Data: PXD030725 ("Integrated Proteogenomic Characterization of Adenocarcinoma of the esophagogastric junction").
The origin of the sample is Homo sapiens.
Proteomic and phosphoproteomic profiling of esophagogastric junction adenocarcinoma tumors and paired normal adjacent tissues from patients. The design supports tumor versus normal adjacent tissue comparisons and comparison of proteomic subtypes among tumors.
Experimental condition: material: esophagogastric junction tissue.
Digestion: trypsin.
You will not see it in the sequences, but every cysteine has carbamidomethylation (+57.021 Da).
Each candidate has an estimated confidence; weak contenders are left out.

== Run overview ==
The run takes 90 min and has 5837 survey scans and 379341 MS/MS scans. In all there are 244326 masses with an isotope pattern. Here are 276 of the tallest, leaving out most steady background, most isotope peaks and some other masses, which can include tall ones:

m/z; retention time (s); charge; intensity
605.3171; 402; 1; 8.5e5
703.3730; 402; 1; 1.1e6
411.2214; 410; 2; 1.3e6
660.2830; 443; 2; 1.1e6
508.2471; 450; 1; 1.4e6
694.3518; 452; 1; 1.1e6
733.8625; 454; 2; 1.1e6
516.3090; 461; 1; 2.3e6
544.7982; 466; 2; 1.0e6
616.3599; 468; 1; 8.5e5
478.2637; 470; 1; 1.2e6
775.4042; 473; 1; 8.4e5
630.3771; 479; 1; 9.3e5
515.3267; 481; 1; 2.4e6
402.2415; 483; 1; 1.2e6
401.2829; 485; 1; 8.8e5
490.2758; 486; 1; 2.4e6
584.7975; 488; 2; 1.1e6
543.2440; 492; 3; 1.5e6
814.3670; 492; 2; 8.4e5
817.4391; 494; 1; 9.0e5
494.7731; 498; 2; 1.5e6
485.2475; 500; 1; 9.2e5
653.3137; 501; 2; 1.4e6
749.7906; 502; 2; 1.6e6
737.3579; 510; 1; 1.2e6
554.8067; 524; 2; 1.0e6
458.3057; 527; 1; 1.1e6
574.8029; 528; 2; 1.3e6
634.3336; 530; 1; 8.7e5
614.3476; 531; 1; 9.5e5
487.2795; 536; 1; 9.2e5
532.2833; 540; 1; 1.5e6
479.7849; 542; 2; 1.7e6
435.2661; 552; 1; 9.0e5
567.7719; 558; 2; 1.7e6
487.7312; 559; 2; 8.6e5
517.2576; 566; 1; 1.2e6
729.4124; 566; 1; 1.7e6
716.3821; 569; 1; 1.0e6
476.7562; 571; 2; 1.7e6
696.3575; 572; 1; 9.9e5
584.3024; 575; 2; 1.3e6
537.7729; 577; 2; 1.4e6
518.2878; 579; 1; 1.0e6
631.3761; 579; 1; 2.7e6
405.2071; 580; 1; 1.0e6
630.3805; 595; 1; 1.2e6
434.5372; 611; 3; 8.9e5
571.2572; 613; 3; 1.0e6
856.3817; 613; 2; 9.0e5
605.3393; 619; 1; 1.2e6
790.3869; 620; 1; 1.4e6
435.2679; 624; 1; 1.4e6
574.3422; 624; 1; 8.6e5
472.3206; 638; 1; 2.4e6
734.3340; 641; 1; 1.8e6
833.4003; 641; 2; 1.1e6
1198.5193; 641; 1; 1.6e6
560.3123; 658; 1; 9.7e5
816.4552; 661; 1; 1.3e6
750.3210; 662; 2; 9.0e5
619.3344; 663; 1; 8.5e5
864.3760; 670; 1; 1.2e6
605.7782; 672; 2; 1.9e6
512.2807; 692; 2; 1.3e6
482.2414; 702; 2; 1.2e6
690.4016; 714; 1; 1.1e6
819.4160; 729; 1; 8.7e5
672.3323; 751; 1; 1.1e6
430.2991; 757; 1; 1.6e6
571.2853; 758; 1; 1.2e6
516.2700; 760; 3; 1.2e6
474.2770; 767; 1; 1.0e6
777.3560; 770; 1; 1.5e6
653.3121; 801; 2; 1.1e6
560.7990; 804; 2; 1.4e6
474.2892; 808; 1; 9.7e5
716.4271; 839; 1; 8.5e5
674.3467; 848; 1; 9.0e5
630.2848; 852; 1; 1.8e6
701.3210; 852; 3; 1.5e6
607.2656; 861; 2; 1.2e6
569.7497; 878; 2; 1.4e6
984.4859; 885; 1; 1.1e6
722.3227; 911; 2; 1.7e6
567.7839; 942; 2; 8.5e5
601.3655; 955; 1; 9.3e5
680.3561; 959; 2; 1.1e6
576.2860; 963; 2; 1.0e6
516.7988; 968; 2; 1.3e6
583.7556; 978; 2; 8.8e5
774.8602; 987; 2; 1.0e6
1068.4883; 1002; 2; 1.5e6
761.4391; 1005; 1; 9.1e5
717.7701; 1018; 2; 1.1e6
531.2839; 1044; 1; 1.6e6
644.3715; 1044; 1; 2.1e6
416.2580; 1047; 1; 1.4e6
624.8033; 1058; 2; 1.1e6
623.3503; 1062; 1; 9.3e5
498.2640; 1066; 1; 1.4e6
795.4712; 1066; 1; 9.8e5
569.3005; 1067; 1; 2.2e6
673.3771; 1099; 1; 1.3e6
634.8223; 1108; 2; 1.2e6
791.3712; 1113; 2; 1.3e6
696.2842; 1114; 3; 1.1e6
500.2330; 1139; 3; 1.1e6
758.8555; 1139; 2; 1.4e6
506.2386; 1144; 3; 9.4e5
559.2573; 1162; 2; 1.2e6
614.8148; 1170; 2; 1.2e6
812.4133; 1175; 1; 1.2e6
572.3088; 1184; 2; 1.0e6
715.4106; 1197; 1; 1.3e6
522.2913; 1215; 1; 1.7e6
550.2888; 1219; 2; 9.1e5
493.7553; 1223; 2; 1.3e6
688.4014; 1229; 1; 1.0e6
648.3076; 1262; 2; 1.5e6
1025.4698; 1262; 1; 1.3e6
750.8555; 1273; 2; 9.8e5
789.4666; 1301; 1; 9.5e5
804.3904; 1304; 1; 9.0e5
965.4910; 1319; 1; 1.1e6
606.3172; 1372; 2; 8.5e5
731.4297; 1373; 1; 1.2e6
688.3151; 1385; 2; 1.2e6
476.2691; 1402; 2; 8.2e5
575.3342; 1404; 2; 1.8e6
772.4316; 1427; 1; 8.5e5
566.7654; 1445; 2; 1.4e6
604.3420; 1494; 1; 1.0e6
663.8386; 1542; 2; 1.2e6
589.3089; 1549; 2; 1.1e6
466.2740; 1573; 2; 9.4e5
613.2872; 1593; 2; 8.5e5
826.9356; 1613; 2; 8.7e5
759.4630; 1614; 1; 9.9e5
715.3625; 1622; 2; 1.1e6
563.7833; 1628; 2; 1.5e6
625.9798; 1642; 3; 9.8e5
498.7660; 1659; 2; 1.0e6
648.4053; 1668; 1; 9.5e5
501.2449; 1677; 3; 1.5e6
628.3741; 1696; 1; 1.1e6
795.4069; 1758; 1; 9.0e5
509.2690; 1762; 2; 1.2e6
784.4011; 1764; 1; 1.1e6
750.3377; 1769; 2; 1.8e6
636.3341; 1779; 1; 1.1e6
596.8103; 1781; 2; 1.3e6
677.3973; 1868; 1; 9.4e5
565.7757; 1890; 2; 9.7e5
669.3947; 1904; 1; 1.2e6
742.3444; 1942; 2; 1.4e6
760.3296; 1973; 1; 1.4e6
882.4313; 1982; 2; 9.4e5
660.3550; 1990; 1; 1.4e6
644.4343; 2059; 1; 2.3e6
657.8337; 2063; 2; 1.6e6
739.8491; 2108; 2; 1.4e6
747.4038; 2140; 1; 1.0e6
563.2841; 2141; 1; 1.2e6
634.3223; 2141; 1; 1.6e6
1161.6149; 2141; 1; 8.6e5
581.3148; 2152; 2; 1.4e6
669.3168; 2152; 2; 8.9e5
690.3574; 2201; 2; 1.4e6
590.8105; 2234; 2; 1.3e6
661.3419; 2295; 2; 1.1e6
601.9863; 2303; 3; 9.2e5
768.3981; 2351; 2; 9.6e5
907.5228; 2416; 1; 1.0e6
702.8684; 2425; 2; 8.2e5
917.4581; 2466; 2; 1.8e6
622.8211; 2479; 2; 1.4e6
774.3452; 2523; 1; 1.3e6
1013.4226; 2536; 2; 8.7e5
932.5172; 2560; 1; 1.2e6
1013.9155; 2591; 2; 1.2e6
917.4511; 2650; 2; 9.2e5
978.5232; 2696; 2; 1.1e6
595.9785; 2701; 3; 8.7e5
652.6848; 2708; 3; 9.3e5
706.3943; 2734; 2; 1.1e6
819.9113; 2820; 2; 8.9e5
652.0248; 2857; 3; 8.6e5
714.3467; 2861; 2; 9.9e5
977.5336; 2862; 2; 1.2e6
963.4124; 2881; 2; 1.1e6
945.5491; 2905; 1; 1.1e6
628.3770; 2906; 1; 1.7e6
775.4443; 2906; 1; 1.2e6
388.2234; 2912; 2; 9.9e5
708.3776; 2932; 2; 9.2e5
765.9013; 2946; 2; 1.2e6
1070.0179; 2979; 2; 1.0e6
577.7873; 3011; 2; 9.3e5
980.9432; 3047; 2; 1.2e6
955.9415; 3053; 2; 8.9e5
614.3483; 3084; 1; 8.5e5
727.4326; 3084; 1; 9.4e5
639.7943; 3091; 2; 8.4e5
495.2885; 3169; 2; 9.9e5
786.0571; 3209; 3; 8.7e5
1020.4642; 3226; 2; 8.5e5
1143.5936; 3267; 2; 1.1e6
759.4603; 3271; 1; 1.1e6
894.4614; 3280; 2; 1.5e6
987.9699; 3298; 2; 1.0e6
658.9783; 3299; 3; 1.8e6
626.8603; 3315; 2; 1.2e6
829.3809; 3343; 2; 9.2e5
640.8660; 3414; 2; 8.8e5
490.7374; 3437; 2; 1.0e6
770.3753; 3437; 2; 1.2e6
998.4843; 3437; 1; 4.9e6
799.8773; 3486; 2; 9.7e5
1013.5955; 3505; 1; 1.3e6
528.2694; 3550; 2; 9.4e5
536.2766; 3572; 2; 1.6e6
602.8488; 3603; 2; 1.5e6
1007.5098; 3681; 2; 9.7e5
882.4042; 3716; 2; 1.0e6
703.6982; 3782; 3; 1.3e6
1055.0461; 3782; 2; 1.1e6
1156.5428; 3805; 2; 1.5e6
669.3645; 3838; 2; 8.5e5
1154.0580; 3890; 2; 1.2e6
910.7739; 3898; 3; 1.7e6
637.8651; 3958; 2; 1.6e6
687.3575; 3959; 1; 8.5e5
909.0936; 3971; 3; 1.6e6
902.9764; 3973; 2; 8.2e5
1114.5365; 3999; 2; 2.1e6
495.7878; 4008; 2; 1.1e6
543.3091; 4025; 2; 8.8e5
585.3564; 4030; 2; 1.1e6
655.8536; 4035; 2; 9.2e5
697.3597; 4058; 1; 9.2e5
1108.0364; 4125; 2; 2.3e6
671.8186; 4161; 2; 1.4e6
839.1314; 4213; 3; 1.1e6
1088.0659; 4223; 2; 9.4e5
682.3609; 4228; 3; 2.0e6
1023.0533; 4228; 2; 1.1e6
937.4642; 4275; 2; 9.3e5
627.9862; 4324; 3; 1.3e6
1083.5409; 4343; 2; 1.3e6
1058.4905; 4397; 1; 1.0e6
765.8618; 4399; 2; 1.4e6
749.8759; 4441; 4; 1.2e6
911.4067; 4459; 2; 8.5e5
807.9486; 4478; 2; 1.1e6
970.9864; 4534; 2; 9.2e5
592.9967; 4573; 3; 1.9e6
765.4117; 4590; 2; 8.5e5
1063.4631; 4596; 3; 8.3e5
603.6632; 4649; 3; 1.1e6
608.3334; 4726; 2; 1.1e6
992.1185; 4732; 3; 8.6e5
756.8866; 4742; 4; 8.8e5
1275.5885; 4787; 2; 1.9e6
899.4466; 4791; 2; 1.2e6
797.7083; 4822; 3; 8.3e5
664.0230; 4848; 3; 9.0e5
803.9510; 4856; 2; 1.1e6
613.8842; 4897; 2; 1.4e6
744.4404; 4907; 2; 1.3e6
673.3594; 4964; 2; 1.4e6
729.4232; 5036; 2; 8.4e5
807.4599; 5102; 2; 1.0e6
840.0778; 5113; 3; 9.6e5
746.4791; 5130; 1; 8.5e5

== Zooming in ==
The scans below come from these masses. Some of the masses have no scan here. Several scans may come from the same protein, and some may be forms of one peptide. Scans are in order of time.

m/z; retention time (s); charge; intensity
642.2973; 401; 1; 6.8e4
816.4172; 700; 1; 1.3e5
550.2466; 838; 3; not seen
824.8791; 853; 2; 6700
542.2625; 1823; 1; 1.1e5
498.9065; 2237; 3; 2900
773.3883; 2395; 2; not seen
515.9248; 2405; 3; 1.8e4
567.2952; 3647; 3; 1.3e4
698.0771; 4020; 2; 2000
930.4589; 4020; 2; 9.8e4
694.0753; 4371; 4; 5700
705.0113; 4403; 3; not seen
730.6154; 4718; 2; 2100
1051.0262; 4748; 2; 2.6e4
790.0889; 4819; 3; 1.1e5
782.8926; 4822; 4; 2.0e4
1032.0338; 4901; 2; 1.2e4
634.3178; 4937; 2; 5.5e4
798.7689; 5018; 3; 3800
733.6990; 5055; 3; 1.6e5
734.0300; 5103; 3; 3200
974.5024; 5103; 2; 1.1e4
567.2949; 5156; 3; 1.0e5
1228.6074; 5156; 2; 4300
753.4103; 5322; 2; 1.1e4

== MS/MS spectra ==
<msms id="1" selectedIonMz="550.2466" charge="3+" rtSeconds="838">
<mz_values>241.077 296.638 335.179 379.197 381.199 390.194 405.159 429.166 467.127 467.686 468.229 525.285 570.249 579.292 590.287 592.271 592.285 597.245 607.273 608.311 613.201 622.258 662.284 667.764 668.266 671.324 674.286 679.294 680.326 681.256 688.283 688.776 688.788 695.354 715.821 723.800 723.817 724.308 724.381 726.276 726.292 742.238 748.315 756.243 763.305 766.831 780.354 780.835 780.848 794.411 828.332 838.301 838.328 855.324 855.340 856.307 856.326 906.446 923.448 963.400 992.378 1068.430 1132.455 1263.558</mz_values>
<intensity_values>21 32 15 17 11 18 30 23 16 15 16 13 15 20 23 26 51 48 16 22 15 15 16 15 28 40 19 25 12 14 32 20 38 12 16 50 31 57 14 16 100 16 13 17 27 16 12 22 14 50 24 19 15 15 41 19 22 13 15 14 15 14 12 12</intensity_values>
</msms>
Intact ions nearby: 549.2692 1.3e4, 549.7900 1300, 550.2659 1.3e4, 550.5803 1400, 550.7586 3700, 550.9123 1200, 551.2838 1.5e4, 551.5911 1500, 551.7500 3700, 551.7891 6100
Top hit: IHEGCEEPATHNALA
Est. probability: 99%
Fragment annotation: b8-H2O²⁺ 467.686 | y5 525.285 | b5 597.245 | y6-H2O 608.311 | b11-H2O²⁺ 622.258 | b12-H2O²⁺ 679.294 | y7-NH3 680.326 | b12²⁺ 688.283 | b12²⁺ iso1 688.788 | b13²⁺ 723.800 | b13²⁺ iso1 724.308 | b6 726.292 | b14²⁺ 780.354 | y8 794.411 | b7 855.324 | y9-NH3 906.446 | y9 923.448

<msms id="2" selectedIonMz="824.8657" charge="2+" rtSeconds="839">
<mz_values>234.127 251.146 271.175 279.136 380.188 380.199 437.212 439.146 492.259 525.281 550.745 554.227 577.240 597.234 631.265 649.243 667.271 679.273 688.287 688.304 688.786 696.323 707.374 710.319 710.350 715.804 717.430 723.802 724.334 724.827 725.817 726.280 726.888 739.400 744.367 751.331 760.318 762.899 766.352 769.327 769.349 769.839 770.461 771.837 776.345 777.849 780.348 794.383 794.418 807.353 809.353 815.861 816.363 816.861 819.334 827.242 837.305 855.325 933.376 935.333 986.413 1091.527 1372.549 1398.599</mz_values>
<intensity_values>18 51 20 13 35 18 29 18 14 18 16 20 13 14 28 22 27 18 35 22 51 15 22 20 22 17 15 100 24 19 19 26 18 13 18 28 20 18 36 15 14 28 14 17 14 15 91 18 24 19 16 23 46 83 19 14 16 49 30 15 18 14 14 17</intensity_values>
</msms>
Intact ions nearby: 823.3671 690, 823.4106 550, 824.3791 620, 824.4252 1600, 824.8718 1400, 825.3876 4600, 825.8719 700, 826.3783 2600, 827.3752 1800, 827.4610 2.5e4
Same neutral mass as scan 1, in a different charge state and at about the same time. The peaks in common include that scan's b5, b6, b7, b12²⁺, b13²⁺, b14²⁺, y5 and y8.
Top hit: IHEGCEEPATHNALA
Est. probability: 99%
Fragment annotation: b2 251.146 | b3 380.188 | b4 437.212 | y5 525.281 | b5 597.234 | b11²⁺ 631.265 | b12-H2O²⁺ 679.273 | b12²⁺ 688.287 | b12²⁺ iso1 688.786 | b13²⁺ 723.802 | b6 726.280 | b14-NH3²⁺ 771.837 | b14²⁺ 780.348 | y8 794.418 | prec-H2O²⁺ 815.861 | prec-NH3²⁺ 816.363 | prec-NH3²⁺ iso1 816.861 | b7-H2O 837.305 | b7 855.325 | y13 1398.599

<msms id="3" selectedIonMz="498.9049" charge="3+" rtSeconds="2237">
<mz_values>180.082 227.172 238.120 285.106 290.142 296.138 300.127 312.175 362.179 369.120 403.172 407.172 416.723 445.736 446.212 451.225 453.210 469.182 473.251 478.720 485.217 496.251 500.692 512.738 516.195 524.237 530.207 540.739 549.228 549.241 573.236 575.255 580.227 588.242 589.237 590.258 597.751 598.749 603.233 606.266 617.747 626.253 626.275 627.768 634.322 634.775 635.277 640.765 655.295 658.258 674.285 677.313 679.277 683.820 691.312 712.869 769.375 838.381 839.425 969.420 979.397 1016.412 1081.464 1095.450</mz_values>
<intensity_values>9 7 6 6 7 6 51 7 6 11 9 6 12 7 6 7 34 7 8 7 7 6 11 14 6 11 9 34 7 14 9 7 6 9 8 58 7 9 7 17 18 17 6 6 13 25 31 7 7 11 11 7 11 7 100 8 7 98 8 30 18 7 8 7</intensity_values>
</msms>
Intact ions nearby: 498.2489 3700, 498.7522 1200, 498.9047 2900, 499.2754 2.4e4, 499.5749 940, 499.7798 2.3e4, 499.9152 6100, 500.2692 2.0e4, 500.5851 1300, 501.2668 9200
Top hit: ILGNQMFTHYDR
Est. probability: 99%
Fragment annotation: b2 227.172 | y2 290.142 | int. GNQ 300.127 | int. QMF 407.172 | y3 453.210 | y7²⁺ 485.217 | y8-NH3²⁺ 540.739 | y8²⁺ 549.241 | y4-NH3 573.236 | y4 590.258 | y9-NH3²⁺ 597.751 | y9²⁺ 606.266 | y10-NH3²⁺ 626.253 | y10²⁺ 634.775 | y10²⁺ iso1 635.277 | y5-NH3 674.285 | y5 691.312 | y6 838.381 | y7 969.420

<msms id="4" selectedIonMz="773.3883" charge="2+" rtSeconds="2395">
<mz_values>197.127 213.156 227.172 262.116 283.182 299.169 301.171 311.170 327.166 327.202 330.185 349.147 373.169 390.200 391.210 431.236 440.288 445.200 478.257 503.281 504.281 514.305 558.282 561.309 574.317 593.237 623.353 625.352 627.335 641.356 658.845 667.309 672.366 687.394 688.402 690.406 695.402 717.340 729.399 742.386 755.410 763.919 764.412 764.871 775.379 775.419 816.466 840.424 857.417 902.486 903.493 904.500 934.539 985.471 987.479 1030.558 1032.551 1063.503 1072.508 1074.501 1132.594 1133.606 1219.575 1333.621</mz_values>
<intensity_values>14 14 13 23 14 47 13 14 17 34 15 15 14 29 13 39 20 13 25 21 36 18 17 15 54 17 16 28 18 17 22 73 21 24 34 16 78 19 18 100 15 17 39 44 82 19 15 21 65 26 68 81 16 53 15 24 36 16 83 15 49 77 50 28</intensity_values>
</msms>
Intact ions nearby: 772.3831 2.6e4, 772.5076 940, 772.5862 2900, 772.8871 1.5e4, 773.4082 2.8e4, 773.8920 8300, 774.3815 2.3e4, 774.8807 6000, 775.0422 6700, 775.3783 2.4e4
Top hit: IVNFSQDPDVHFK
Est. probability: 99%
Fragment annotation: b2 213.156 | b3 327.202 | int. NFS 349.147 | y3 431.236 | b5 561.309 | y5-H2O 627.335 | y11²⁺ 667.309 | y6 742.386 | prec-NH3²⁺ 764.871 | y7 857.417 | y8 985.471 | y9 1072.508 | y10 1219.575 | y11 1333.621

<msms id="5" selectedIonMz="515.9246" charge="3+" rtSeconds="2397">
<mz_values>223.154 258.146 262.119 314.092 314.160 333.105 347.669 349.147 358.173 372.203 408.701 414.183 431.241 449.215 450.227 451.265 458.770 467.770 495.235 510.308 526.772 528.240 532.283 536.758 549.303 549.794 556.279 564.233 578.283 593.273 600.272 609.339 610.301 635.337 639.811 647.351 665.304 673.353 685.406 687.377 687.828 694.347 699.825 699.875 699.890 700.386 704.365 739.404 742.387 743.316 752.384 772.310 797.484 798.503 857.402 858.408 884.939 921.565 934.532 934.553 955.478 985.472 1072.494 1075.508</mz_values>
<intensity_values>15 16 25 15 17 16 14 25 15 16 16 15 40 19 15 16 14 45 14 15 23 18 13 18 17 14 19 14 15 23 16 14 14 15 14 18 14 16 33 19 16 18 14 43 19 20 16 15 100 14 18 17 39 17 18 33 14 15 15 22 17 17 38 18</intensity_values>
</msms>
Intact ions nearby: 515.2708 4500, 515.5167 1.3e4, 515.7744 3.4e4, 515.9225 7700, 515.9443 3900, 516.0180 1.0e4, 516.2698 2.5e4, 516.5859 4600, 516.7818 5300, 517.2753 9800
The same neutral mass as scan 4, in a different charge state and at about the same time. Recurring here: scan 4's y3, y6, y7, y8 and y9.
Top hit: IVNFSQDPDVHFK
Est. probability: 99%
Fragment annotation: y3 431.241 | int. PDVH 449.215 | y9-NH3²⁺ 528.240 | y9²⁺ 536.758 | y10²⁺ 610.301 | y6 742.387 | y7 857.402 | y8 985.472 | y9 1072.494

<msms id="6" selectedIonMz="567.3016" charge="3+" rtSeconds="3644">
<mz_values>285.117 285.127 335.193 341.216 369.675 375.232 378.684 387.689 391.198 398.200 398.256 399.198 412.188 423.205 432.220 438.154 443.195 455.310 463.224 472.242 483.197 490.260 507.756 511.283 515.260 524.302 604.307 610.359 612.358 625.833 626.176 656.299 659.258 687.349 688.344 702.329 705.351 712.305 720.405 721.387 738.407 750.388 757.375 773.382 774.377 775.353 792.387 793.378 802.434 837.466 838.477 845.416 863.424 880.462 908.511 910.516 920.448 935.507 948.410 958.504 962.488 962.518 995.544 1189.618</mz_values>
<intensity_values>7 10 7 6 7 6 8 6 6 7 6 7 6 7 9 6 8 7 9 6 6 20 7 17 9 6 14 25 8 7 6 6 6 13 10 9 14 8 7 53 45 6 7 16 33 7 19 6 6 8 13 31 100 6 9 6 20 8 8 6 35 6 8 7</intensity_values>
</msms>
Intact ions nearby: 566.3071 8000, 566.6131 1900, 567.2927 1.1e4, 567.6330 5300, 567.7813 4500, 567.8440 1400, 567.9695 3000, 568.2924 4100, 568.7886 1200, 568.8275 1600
Top hit: KFDVNTSAVQVLIEH
Est. probability: 99%
Fragment annotation: y2 285.117 | int. QVL 341.216 | b7-H2O²⁺ 387.689 | b3 391.198 | y3 398.200 | b8-H2O²⁺ 423.205 | b8²⁺ 432.220 | b4 490.260 | y4 511.283 | b5 604.307 | y5 610.359 | b6-H2O 687.349 | b6-NH3 688.344 | b6 705.351 | y6-H2O 720.405 | y6-NH3 721.387 | y6 738.407 | b7-H2O 774.377 | b7-NH3 775.353 | b7 792.387 | y7 837.466 | b8-H2O 845.416 | b8 863.424 | y8 908.511 | b9 962.488 | y9 995.544 | b11 1189.618

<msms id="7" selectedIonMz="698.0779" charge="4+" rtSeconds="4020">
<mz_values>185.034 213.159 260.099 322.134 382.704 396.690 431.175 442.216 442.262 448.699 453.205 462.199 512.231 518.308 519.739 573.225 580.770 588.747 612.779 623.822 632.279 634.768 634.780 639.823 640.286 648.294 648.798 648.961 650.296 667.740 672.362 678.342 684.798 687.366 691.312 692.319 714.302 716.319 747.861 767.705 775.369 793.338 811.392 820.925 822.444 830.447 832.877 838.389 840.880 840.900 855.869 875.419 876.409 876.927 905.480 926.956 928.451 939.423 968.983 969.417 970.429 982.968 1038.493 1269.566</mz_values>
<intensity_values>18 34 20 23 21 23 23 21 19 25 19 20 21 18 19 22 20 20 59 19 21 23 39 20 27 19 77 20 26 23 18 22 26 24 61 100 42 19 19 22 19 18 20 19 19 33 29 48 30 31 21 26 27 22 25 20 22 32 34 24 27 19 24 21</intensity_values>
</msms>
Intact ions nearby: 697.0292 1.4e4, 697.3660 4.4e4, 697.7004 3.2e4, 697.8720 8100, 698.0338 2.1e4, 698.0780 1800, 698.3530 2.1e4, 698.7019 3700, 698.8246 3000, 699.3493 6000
Relative to scan 3, this peptide measures about 1294.59 Da heavier. The peaks in common include that scan's y3, y5, y6, y7 and y10²⁺.
Top hit: M[Oxidation]NLMHAPQVADAILGNQMFTHYDR
Est. probability: 55%
Other contenders: MNLM[Oxidation]HAPQVADAILGNQMFTHYDR (45%)
Fragment annotation (first sequence): b5²⁺ 322.134 | y3 453.205 | b9²⁺ 519.739 | b11²⁺ 612.779 | y10²⁺ 634.780 | b12²⁺ 648.294 | y5 691.312 | b6 714.302 | y12²⁺ 747.861 | b7-H2O 793.338 | y6 838.389 | y14²⁺ 840.900 | b8-CH4SO 875.419 | y15²⁺ 876.409 | b8 939.423 | y7 969.417 | b9 1038.493

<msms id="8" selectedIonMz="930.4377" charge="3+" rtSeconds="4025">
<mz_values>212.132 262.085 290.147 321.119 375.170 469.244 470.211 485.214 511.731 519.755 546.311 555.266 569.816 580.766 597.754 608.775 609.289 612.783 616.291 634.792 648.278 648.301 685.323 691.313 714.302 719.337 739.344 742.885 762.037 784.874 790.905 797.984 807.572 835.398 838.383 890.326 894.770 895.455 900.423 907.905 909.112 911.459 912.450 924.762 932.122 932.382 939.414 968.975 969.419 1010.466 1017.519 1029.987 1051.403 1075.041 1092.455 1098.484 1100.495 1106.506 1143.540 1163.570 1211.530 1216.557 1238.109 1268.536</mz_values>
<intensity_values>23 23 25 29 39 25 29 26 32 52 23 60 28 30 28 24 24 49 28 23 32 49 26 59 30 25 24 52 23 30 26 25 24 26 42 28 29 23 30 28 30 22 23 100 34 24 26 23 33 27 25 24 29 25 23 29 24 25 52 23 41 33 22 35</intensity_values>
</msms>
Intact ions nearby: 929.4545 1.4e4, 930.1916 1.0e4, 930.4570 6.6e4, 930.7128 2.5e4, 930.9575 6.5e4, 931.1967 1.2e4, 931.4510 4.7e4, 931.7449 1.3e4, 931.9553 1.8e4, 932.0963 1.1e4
Compared with scan 3, this peptide measures about 1294.60 Da heavier. Recurring here: scan 3's y2, y5, y6, y7 and y7²⁺.
Top hit: M[Oxidation]NLMHAPQVADAILGNQMFTHYDR
Est. probability: 99%
Fragment annotation: b2 262.085 | y2 290.147 | b3 375.170 | b8²⁺ 470.211 | y7²⁺ 485.214 | b9²⁺ 519.755 | b10²⁺ 555.266 | y9-NH3²⁺ 597.754 | b11²⁺ 612.783 | b12²⁺ 648.301 | y5 691.313 | b6 714.302 | y12-NH3²⁺ 739.344 | y6 838.383 | prec-NH3³⁺ 924.762 | b8 939.414 | y7 969.419 | y18-NH3²⁺ 1029.987 | y9 1211.530 | y10 1268.536

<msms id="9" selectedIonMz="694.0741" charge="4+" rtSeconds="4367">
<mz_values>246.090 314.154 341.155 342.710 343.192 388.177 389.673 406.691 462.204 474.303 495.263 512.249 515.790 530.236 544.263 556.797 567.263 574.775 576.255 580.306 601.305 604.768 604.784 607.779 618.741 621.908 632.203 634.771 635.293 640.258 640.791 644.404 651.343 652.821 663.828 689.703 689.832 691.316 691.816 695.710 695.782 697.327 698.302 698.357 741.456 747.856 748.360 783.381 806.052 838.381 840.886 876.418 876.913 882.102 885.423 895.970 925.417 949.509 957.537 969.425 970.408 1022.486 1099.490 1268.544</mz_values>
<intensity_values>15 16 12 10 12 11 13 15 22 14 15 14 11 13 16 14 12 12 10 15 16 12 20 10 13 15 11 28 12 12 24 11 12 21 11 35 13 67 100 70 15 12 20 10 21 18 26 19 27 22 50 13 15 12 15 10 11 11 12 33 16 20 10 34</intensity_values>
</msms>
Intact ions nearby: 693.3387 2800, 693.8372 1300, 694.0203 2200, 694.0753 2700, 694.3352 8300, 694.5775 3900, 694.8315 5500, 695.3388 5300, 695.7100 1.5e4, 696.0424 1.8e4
Against scan 8, this peptide measures about 16.02 Da lighter. Shared peaks include that scan's y5, y6, y7 and y10. Moved by the same mass, divided by the ion's charge: that scan's b11²⁺ to 604.784.
Top hit: MNLMHAPQVADAILGNQMFTHYDR
Est. probability: 90%
Fragment annotation: b2 246.090 | b7-NH3²⁺ 389.673 | b11²⁺ 604.784 | y10²⁺ 634.771 | prec-NH3⁴⁺ 689.832 | y5 691.316 | b6 698.302 | y12²⁺ 747.856 | y12²⁺ iso1 748.360 | y13²⁺ 783.381 | y6 838.381 | y14²⁺ 840.886 | y15²⁺ 876.418 | y15²⁺ iso1 876.913 | y7 969.425 | b9 1022.486 | y10 1268.544

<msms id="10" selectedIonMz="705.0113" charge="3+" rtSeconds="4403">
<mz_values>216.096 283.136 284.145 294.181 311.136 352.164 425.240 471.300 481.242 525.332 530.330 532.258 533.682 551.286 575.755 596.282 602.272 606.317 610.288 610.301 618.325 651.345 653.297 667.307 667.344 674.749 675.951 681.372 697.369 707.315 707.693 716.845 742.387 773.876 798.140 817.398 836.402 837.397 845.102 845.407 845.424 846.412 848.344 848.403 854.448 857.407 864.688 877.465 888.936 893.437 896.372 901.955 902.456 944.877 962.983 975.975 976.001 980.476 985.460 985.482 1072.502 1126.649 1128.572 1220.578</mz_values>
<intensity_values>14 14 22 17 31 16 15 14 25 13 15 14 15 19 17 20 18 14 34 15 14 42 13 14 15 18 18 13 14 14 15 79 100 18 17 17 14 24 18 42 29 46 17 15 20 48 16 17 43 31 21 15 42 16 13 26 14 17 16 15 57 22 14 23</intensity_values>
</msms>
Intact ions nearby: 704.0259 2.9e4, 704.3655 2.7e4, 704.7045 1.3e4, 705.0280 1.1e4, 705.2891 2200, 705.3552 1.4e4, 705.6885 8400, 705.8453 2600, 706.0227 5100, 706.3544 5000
Against scan 4, the neutral mass is about 567.25 Da heavier. Shared peaks include scan 4's y6, y7, y8, y9 and y11²⁺. Moved by the same mass: that scan's b5 to 1128.572 (b10 here).
Top hit: YFLGSIVNFSQDPDVHFK
Est. probability: 99%
Fragment annotation: y2 294.181 | b2 311.136 | b4 481.242 | int. PDVHF 596.282 | y10²⁺ 610.288 | y11²⁺ 667.307 | b6 681.372 | y12²⁺ 716.845 | y6 742.387 | y15-H2O²⁺ 836.402 | y15²⁺ 845.407 | y7 857.407 | y16-NH3²⁺ 893.437 | y16²⁺ 901.955 | y8 985.482 | y9 1072.502 | b10 1128.572

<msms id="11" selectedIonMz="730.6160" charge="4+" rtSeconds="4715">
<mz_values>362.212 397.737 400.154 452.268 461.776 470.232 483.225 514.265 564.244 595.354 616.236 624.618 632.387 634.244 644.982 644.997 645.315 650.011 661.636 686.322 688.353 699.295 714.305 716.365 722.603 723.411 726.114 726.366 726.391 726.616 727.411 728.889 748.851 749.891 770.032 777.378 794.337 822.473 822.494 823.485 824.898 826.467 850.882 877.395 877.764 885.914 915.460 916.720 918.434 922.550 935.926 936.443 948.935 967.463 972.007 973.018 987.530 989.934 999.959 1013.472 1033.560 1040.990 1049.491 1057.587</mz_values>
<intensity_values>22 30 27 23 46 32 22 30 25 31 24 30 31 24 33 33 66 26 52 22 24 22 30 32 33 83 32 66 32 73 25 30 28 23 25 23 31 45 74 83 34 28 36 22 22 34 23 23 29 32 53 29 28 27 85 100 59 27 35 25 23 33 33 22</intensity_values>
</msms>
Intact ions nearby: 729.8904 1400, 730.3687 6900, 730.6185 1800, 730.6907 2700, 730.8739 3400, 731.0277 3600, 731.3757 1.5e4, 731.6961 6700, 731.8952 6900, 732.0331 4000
Top hit: RPLIDQVVQTALSETQDPEEVSVTVK with a calcium ion in place of two protons (+37.947 Da); the site is not settled
Est. probability: 40%
Fragment annotation: b6²⁺ 362.212 | b8-H2O²⁺ 452.268 | b5 595.354 | y6 632.387 | b6 723.411 | prec-H2O⁴⁺ 726.114 | prec-NH3⁴⁺ 726.366 | prec-NH3⁴⁺ iso1 726.616 | b7 822.473 | y17²⁺ 935.926 | y9 987.530 | y18²⁺ 999.959 | y19-NH3²⁺ 1040.990 | y19²⁺ 1049.491

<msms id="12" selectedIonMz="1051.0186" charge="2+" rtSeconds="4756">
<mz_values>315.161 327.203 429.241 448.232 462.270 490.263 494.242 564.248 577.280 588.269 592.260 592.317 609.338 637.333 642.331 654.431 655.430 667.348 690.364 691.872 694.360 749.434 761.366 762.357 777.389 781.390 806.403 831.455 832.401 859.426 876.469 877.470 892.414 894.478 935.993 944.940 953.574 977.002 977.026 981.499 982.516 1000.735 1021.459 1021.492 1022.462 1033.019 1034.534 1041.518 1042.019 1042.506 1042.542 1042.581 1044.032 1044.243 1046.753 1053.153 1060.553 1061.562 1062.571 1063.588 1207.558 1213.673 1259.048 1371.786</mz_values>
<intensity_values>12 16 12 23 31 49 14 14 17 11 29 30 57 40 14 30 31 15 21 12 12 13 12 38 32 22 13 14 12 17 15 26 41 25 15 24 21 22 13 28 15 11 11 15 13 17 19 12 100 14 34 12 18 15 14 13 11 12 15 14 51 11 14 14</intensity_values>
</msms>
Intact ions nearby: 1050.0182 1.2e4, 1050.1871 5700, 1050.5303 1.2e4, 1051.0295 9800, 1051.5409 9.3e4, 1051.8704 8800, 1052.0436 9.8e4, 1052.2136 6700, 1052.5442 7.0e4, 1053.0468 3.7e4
Top hit: LVNYFGSLSVEDSLECLR
Est. probability: 99%
Fragment annotation: b3 327.203 | y3 448.232 | a4 462.270 | b4 490.263 | y4 577.280 | a5 609.338 | b5 637.333 | y5 690.364 | b6 694.360 | y6 777.389 | b7 781.390 | y14²⁺ 806.403 | b8-H2O 876.469 | y7 892.414 | b8 894.478 | y16²⁺ 944.940 | b9 981.499 | y8 1021.459 | y8 iso1 1022.462 | prec-H2O²⁺ 1042.019 | prec-NH3²⁺ 1042.506 | b10-H2O 1062.571 | y10 1207.558

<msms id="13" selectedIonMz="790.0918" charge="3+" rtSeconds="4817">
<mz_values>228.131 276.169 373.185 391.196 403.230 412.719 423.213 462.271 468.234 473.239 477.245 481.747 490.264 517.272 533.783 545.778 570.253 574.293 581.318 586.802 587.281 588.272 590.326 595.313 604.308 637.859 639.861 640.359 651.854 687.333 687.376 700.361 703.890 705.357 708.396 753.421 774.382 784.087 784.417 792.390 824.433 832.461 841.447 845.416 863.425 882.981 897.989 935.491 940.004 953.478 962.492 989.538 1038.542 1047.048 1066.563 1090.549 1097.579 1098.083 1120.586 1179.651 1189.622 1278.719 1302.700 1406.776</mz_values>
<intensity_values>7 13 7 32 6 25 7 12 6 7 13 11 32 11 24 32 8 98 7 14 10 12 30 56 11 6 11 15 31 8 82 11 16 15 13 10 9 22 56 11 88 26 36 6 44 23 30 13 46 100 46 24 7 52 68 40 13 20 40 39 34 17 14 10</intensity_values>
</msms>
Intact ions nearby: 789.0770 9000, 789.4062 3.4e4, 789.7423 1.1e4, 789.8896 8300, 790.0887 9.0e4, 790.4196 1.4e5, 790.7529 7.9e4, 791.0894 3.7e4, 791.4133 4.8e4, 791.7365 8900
Compared with scan 6, the neutral mass is about 668.37 Da heavier. Shared peaks include that scan's b3, b4, b5, b6, b7, b8, b9 and b11. Shifted by that mass: that scan's y2 to 953.478 (y8 here), y3 to 1066.563 (y9 here), y4 to 1179.651 (y10 here), y5 to 1278.719 (y11 here), y6 to 1406.776 (y12 here).
Top hit: KFDVNTSAVQVLIEHIGNLDR
Est. probability: 99%
Fragment annotation: int. VQ 228.131 | b2 276.169 | b3-H2O 373.185 | b3 391.196 | y3 403.230 | y7²⁺ 412.719 | b8-H2O²⁺ 423.213 | a4 462.271 | y8-H2O²⁺ 468.234 | b4-NH3 473.239 | y8²⁺ 477.245 | b9²⁺ 481.747 | b4 490.264 | y4 517.272 | y9²⁺ 533.783 | b10²⁺ 545.778 | y5 574.293 | y10-H2O²⁺ 581.318 | b11-NH3²⁺ 586.802 | b5-NH3 587.281 | y10²⁺ 590.326 | b11²⁺ 595.313 | b5 604.308 | y11²⁺ 639.861 | y11²⁺ iso1 640.359 | b12²⁺ 651.854 | y6 687.376 | y12²⁺ 703.890 | b6 705.357 | b13²⁺ 708.396 | y13²⁺ 753.421 | b7-H2O 774.382 | prec-H2O³⁺ 784.087 | prec-NH3³⁺ 784.417 | b7 792.390 | y7 824.433 | y15²⁺ 832.461 | b15²⁺ 841.447 | b8-H2O 845.416 | b8 863.425 | y16²⁺ 882.981 | b16²⁺ 897.989 | y17²⁺ 940.004 | y8 953.478 | b9 962.492 | y18²⁺ 989.538 | y19-NH3²⁺ 1038.542 | y19²⁺ 1047.048 | y9 1066.563 | b10 1090.549 | b20²⁺ 1097.579 | b20²⁺ iso1 1098.083 | y20²⁺ 1120.586 | y10 1179.651 | b11 1189.622 | y11 1278.719 | b12 1302.700 | y12 1406.776

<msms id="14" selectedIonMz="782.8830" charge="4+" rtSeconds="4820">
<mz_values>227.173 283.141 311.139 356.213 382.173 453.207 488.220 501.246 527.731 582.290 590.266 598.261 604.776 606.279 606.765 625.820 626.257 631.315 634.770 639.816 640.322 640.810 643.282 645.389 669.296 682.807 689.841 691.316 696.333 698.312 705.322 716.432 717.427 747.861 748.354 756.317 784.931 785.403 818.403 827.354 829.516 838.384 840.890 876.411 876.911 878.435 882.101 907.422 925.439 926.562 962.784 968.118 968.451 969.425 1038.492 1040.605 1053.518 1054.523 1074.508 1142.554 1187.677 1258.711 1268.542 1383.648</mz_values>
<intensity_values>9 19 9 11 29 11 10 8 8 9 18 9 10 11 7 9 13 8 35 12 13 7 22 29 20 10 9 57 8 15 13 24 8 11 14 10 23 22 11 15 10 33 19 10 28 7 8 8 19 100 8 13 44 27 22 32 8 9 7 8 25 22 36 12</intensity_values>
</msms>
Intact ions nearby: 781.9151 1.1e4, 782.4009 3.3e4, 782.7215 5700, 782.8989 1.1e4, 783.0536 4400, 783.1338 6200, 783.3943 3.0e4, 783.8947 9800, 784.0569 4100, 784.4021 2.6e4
Compared with scan 9, the neutral mass is about 355.24 Da heavier. Recurring here: scan 9's y5, y6, y7, y10, y10²⁺, y12²⁺, y14²⁺ and y15²⁺. Moved by the same mass: that scan's b6 to 1053.518 (b9 here).
Top hit: LLEMNLMHAPQVADAILGNQMFTHYDR
Est. probability: 99%
Fragment annotation: b2 227.173 | b3 356.213 | y3 453.207 | int. PQVADA 582.290 | y4 590.266 | y10-NH3²⁺ 626.257 | b11-NH3²⁺ 631.315 | y10²⁺ 634.770 | b11²⁺ 639.816 | b11²⁺ iso1 640.322 | y11-NH3²⁺ 682.807 | y5 691.316 | y12²⁺ 747.861 | y6 838.384 | y14²⁺ 840.890 | y15²⁺ 876.411 | y25³⁺ 968.118 | y7 969.425 | y18²⁺ 1038.492 | b9 1053.518 | b9 iso1 1054.523 | y20²⁺ 1142.554 | y10 1268.542

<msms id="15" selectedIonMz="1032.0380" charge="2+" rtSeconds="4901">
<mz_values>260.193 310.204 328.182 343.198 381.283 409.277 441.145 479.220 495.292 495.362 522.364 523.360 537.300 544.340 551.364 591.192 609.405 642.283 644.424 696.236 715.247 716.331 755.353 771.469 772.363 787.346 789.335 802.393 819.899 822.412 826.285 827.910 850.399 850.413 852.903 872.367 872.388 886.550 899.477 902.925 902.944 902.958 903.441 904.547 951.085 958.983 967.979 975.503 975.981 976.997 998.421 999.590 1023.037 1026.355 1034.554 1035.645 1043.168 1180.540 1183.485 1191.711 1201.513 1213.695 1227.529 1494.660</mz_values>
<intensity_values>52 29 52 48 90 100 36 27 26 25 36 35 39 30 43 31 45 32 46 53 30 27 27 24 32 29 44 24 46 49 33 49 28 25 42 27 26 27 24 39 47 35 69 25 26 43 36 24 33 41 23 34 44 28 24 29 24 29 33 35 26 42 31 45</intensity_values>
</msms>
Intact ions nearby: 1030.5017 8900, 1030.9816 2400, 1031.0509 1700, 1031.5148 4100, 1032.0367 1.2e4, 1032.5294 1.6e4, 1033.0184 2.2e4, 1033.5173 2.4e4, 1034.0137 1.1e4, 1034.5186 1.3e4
Top hit: no reliable match

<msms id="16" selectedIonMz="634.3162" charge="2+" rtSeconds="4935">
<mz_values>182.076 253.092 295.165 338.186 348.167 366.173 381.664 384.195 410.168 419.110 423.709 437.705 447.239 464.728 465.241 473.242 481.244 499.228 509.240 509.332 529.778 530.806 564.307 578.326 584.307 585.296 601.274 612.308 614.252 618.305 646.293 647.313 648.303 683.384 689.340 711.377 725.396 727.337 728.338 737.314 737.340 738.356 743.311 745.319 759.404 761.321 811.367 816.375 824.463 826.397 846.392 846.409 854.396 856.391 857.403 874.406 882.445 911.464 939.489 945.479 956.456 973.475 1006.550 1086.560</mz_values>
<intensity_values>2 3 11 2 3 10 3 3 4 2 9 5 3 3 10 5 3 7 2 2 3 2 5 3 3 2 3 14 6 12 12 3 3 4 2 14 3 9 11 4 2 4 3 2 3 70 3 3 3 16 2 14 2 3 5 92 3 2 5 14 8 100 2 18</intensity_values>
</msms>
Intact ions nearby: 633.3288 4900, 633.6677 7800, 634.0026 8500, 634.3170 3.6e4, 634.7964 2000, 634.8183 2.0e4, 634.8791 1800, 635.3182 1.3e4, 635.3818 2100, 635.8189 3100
Top hit: FDFVHDLVLY
Est. probability: 99%
Fragment annotation: int. HD 253.092 | y2 295.165 | int. HDL 366.173 | b3 410.168 | b7²⁺ 437.705 | int. VHDL 465.241 | a4 481.244 | int. DFVH 499.228 | b4 509.240 | a5 618.305 | b5 646.293 | b6-H2O 743.311 | y6 759.404 | b6 761.321 | a7 846.409 | b7-H2O 856.391 | b7 874.406 | a8 945.479 | b8 973.475 | b9 1086.560

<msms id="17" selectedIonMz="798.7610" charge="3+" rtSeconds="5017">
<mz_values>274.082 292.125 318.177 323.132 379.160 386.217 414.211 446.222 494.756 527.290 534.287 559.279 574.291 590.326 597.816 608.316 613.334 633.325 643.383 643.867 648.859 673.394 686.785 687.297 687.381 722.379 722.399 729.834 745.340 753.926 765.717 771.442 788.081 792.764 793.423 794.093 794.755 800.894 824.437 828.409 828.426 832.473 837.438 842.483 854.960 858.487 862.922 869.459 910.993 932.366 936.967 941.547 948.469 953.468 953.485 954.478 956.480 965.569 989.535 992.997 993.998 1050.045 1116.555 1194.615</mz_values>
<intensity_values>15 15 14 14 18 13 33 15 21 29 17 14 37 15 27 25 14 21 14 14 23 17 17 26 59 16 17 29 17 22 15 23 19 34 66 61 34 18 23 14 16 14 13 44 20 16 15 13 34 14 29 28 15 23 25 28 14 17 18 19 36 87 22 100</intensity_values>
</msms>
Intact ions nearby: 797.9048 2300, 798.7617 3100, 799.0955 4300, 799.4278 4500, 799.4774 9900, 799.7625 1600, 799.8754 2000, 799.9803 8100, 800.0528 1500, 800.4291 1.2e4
Top hit: unknown

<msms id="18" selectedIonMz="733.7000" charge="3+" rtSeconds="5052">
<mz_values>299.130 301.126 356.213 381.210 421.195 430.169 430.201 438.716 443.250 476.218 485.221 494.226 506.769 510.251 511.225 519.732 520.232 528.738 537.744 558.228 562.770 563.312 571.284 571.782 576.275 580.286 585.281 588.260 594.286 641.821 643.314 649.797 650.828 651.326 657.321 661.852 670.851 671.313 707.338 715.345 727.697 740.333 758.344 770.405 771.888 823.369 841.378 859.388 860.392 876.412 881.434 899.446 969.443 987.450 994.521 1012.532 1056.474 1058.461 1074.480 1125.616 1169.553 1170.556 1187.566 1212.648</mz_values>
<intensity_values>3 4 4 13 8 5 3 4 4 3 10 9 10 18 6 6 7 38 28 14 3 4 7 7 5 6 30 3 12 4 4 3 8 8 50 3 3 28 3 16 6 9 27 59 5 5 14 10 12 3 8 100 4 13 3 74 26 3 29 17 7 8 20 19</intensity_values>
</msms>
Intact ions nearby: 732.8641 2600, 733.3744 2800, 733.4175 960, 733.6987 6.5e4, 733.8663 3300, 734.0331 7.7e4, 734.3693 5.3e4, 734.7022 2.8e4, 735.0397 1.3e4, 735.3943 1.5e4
Top hit: YHEQLSTQSLIELFESFK
Est. probability: 99%
Fragment annotation: b2 301.126 | y3 381.210 | b7-H2O²⁺ 421.195 | b3 430.169 | b7²⁺ 430.201 | int. SLIE 443.250 | b8-H2O²⁺ 485.221 | b8²⁺ 494.226 | y8²⁺ 506.769 | y4 510.251 | b9-H2O²⁺ 528.738 | b9²⁺ 537.744 | b4 558.228 | y9²⁺ 563.312 | b10-H2O²⁺ 585.281 | b10²⁺ 594.286 | b11-H2O²⁺ 641.821 | a5 643.314 | b11²⁺ 650.828 | b11²⁺ iso1 651.326 | y5 657.321 | y11-H2O²⁺ 661.852 | y11²⁺ 670.851 | b5 671.313 | b12²⁺ 715.345 | prec-H2O³⁺ 727.697 | b6-H2O 740.333 | b6 758.344 | y6 770.405 | b13²⁺ 771.888 | b7-H2O 841.378 | b7 859.388 | y7-H2O 881.434 | y7 899.446 | b8-H2O 969.443 | b8 987.450 | y8-H2O 994.521 | y8 1012.532 | b9-H2O 1056.474 | b9 1074.480 | y9 1125.616 | b10-H2O 1169.553 | b10-H2O iso1 1170.556 | b10 1187.566 | y10 1212.648

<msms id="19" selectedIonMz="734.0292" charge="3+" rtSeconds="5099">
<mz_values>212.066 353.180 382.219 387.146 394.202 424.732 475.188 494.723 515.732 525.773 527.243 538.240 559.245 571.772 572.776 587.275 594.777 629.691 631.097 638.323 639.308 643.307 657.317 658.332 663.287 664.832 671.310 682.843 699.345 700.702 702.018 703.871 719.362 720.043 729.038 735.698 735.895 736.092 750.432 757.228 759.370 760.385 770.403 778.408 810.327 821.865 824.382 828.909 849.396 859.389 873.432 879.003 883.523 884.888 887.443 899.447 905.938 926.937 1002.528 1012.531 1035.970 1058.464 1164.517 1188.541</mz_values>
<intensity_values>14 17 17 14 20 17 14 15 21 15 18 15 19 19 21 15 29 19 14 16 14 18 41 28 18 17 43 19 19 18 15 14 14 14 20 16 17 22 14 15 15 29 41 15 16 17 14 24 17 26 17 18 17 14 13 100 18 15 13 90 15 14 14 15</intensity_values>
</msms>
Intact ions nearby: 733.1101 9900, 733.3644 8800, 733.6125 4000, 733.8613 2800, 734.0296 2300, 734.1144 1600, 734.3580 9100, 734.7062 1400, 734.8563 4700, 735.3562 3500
Against scan 18, the neutral mass is about 0.99 Da heavier. Recurring here: scan 18's b5, b7, y5, y6, y7 and y8. Shifted by that mass, divided by the ion's charge: that scan's b8²⁺ to 494.723, b9²⁺ to 538.240, b10 to 1188.541, b10²⁺ to 594.777.
Top hit: YHEQLSTQ[Deamidated]SLIELFESFK
Est. probability: 90%
Fragment annotation: b8²⁺ 494.723 | b9²⁺ 538.240 | b10²⁺ 594.777 | y5-H2O 639.308 | y5 657.317 | b5 671.310 | y6 770.403 | b7 859.389 | y7 899.447 | y8 1012.531 | b10 1188.541

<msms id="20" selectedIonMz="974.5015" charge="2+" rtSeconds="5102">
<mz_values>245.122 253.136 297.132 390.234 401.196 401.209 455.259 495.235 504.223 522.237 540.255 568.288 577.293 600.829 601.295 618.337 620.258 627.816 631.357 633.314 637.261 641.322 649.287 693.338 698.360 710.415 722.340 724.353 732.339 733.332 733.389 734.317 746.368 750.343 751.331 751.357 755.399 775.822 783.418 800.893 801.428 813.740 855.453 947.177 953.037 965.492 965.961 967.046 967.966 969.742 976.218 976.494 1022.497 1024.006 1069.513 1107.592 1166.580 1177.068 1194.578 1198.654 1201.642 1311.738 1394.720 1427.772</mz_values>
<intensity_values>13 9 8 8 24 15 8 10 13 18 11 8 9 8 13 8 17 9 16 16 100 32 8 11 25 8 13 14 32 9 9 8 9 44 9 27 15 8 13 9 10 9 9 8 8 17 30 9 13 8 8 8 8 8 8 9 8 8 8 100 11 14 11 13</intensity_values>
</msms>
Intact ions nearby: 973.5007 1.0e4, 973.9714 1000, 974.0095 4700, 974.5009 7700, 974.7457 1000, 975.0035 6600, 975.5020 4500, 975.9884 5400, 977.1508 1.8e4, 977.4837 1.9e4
Top hit: AFMTADLPN[Deamidated]ELIELLEK
Est. probability: 40%
Fragment annotation: b5-H2O 504.223 | b5 522.237 | y5 631.357 | b6 637.261 | b7-H2O 732.339 | b7 750.343 | prec-H2O²⁺ 965.492 | y10 1198.654 | y11 1311.738

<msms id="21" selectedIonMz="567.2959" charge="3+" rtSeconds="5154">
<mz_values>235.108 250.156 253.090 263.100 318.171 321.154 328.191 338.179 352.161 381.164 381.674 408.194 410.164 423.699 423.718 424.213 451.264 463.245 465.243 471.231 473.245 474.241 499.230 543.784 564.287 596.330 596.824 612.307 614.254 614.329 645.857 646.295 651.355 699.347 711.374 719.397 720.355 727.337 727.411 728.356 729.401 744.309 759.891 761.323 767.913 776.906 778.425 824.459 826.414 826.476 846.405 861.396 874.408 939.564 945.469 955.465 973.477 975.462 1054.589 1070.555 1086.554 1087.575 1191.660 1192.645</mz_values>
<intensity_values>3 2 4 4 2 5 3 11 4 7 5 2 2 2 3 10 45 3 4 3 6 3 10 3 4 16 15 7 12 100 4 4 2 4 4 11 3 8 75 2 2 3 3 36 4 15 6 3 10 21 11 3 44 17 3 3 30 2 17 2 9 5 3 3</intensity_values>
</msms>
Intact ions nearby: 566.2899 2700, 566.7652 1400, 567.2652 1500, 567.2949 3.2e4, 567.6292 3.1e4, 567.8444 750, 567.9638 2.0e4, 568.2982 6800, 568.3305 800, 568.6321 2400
Against scan 16, the neutral mass is about 432.25 Da heavier. The peaks in common include scan 16's b3, b5, b6, b7, b8 and b9. Shifted by that mass: scan 16's y2 to 727.411 (y5 here), y6 to 1191.660 (y9 here).
Top hit: FDFVHDLVLYLYR
Est. probability: 99%
Fragment annotation: a2 235.108 | int. HD 253.090 | b2 263.100 | y2-NH3 321.154 | y2 338.179 | int. VHD 352.161 | b6²⁺ 381.164 | b3 410.164 | y3 451.264 | int. VHDL 465.243 | int. DFVH 499.230 | b9²⁺ 543.784 | y9²⁺ 596.330 | y4 614.329 | y10²⁺ 645.857 | b5 646.295 | y11²⁺ 719.397 | y5 727.411 | b6 761.323 | y12-H2O²⁺ 767.913 | y12²⁺ 776.906 | y6 826.476 | a7 846.405 | b7 874.408 | y7 939.564 | b8-H2O 955.465 | b8 973.477 | y8 1054.589 | b9 1086.554 | y9 1191.660

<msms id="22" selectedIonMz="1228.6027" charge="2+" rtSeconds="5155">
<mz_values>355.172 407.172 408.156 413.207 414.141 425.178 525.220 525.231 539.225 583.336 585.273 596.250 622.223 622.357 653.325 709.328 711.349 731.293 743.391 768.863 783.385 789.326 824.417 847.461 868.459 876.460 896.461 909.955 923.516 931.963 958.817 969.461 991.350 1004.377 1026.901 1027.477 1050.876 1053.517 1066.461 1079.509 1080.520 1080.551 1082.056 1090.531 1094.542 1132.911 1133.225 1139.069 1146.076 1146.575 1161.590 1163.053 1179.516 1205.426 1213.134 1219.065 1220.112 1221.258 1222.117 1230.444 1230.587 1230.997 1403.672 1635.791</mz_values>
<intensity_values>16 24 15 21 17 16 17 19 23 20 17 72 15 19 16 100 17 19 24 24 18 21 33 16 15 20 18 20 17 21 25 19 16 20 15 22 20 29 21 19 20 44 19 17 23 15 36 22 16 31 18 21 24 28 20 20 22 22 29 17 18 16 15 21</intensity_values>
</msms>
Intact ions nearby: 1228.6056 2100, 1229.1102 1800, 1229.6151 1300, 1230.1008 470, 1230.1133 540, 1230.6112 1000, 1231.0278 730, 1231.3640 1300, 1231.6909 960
Top hit: LLEMNLMHAPQVADAILGNQMF
Est. probability: 90%
Fragment annotation: y3-H2O 407.172 | y3-NH3 408.156 | y3 425.178 | y4 539.225 | y5 596.250 | y6 709.328 | b9 1053.517 | y10 1079.509 | y10 iso1 1080.520 | b20²⁺ 1080.551 | b21²⁺ 1146.076 | b21²⁺ iso1 1146.575 | y21-H2O²⁺ 1163.053 | prec-NH3²⁺ 1220.112 | y13 1403.672

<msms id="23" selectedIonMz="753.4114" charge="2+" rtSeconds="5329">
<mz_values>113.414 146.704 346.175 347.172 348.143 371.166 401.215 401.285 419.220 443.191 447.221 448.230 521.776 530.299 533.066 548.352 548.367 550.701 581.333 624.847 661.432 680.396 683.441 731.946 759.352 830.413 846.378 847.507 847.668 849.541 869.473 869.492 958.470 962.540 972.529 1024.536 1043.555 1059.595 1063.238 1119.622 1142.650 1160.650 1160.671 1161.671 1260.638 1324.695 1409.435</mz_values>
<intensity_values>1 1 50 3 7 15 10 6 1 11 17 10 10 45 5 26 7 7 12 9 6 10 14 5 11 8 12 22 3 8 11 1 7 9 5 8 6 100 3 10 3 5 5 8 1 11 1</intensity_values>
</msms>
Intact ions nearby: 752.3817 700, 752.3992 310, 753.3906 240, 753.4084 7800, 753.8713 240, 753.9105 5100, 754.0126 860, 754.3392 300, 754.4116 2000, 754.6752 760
Top hit: [Delta:H(2)C(2)]-VGYTPDWIFLLR
Est. probability: 90%
Fragment annotation: b3 346.175 | y3 401.285 | b4 447.221 | y8²⁺ 530.299 | y4 548.352 | y5 661.432 | y6 847.507 | b8 958.470 | y7 962.540 | y8 1059.595 | y9 1160.650

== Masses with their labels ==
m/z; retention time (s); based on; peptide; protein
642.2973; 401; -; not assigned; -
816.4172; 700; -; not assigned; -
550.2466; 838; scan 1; IHEGCEEPATHNALA; CLTC
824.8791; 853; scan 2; IHEGCEEPATHNALA; CLTC
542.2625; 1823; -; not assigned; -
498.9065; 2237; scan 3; ILGNQMFTHYDR; CLTC
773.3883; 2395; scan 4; IVNFSQDPDVHFK; CLTC
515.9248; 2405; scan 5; IVNFSQDPDVHFK; CLTC
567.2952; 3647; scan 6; KFDVNTSAVQVLIEH; CLTC
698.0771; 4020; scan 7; M[Oxidation]NLMHAPQVADAILGNQMFTHYDR (site uncertain); CLTC
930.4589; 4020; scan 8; M[Oxidation]NLMHAPQVADAILGNQMFTHYDR; CLTC
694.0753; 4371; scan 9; MNLMHAPQVADAILGNQMFTHYDR; CLTC
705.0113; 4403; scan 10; YFLGSIVNFSQDPDVHFK; CLTC
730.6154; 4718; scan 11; RPLIDQVVQTALSETQDPEEVSVTVK with a calcium ion in place of two protons (+37.947 Da); the site is not settled (only a guess); CLTC, if the peptide is right
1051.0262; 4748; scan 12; LVNYFGSLSVEDSLECLR; CLTC
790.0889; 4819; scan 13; KFDVNTSAVQVLIEHIGNLDR; CLTC
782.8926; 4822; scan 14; LLEMNLMHAPQVADAILGNQMFTHYDR; CLTC
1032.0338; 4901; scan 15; not assigned; -
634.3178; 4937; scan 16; FDFVHDLVLY; CLTC
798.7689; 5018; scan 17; not assigned; -
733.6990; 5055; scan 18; YHEQLSTQSLIELFESFK; CLTC
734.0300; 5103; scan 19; YHEQLSTQ[Deamidated]SLIELFESFK; CLTC
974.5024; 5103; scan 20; AFMTADLPN[Deamidated]ELIELLEK (only a guess); CLTC (or a close relative), if the peptide is right
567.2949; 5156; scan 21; FDFVHDLVLYLYR; CLTC
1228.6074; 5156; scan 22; LLEMNLMHAPQVADAILGNQMF; CLTC
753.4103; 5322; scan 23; [Delta:H(2)C(2)]-VGYTPDWIFLLR; CLTC (or a close relative)

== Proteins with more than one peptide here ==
- Scans 1, 2, 3, 4, 5, 6, 7, 8, 9, 10, 12, 13, 14, 16, 18, 19, 21, 22 and 23: 14 peptides of Clathrin heavy chain 1 (CLTC, Q00610). These scans cover residues 508-519, 584-610, 651-668, 689-706, 713-730, 781-793, 866-880 and 1074-1094 of its 1675 residues. 1 of the peptides could also come from a close relative. Scans 11 and 20 may belong here too.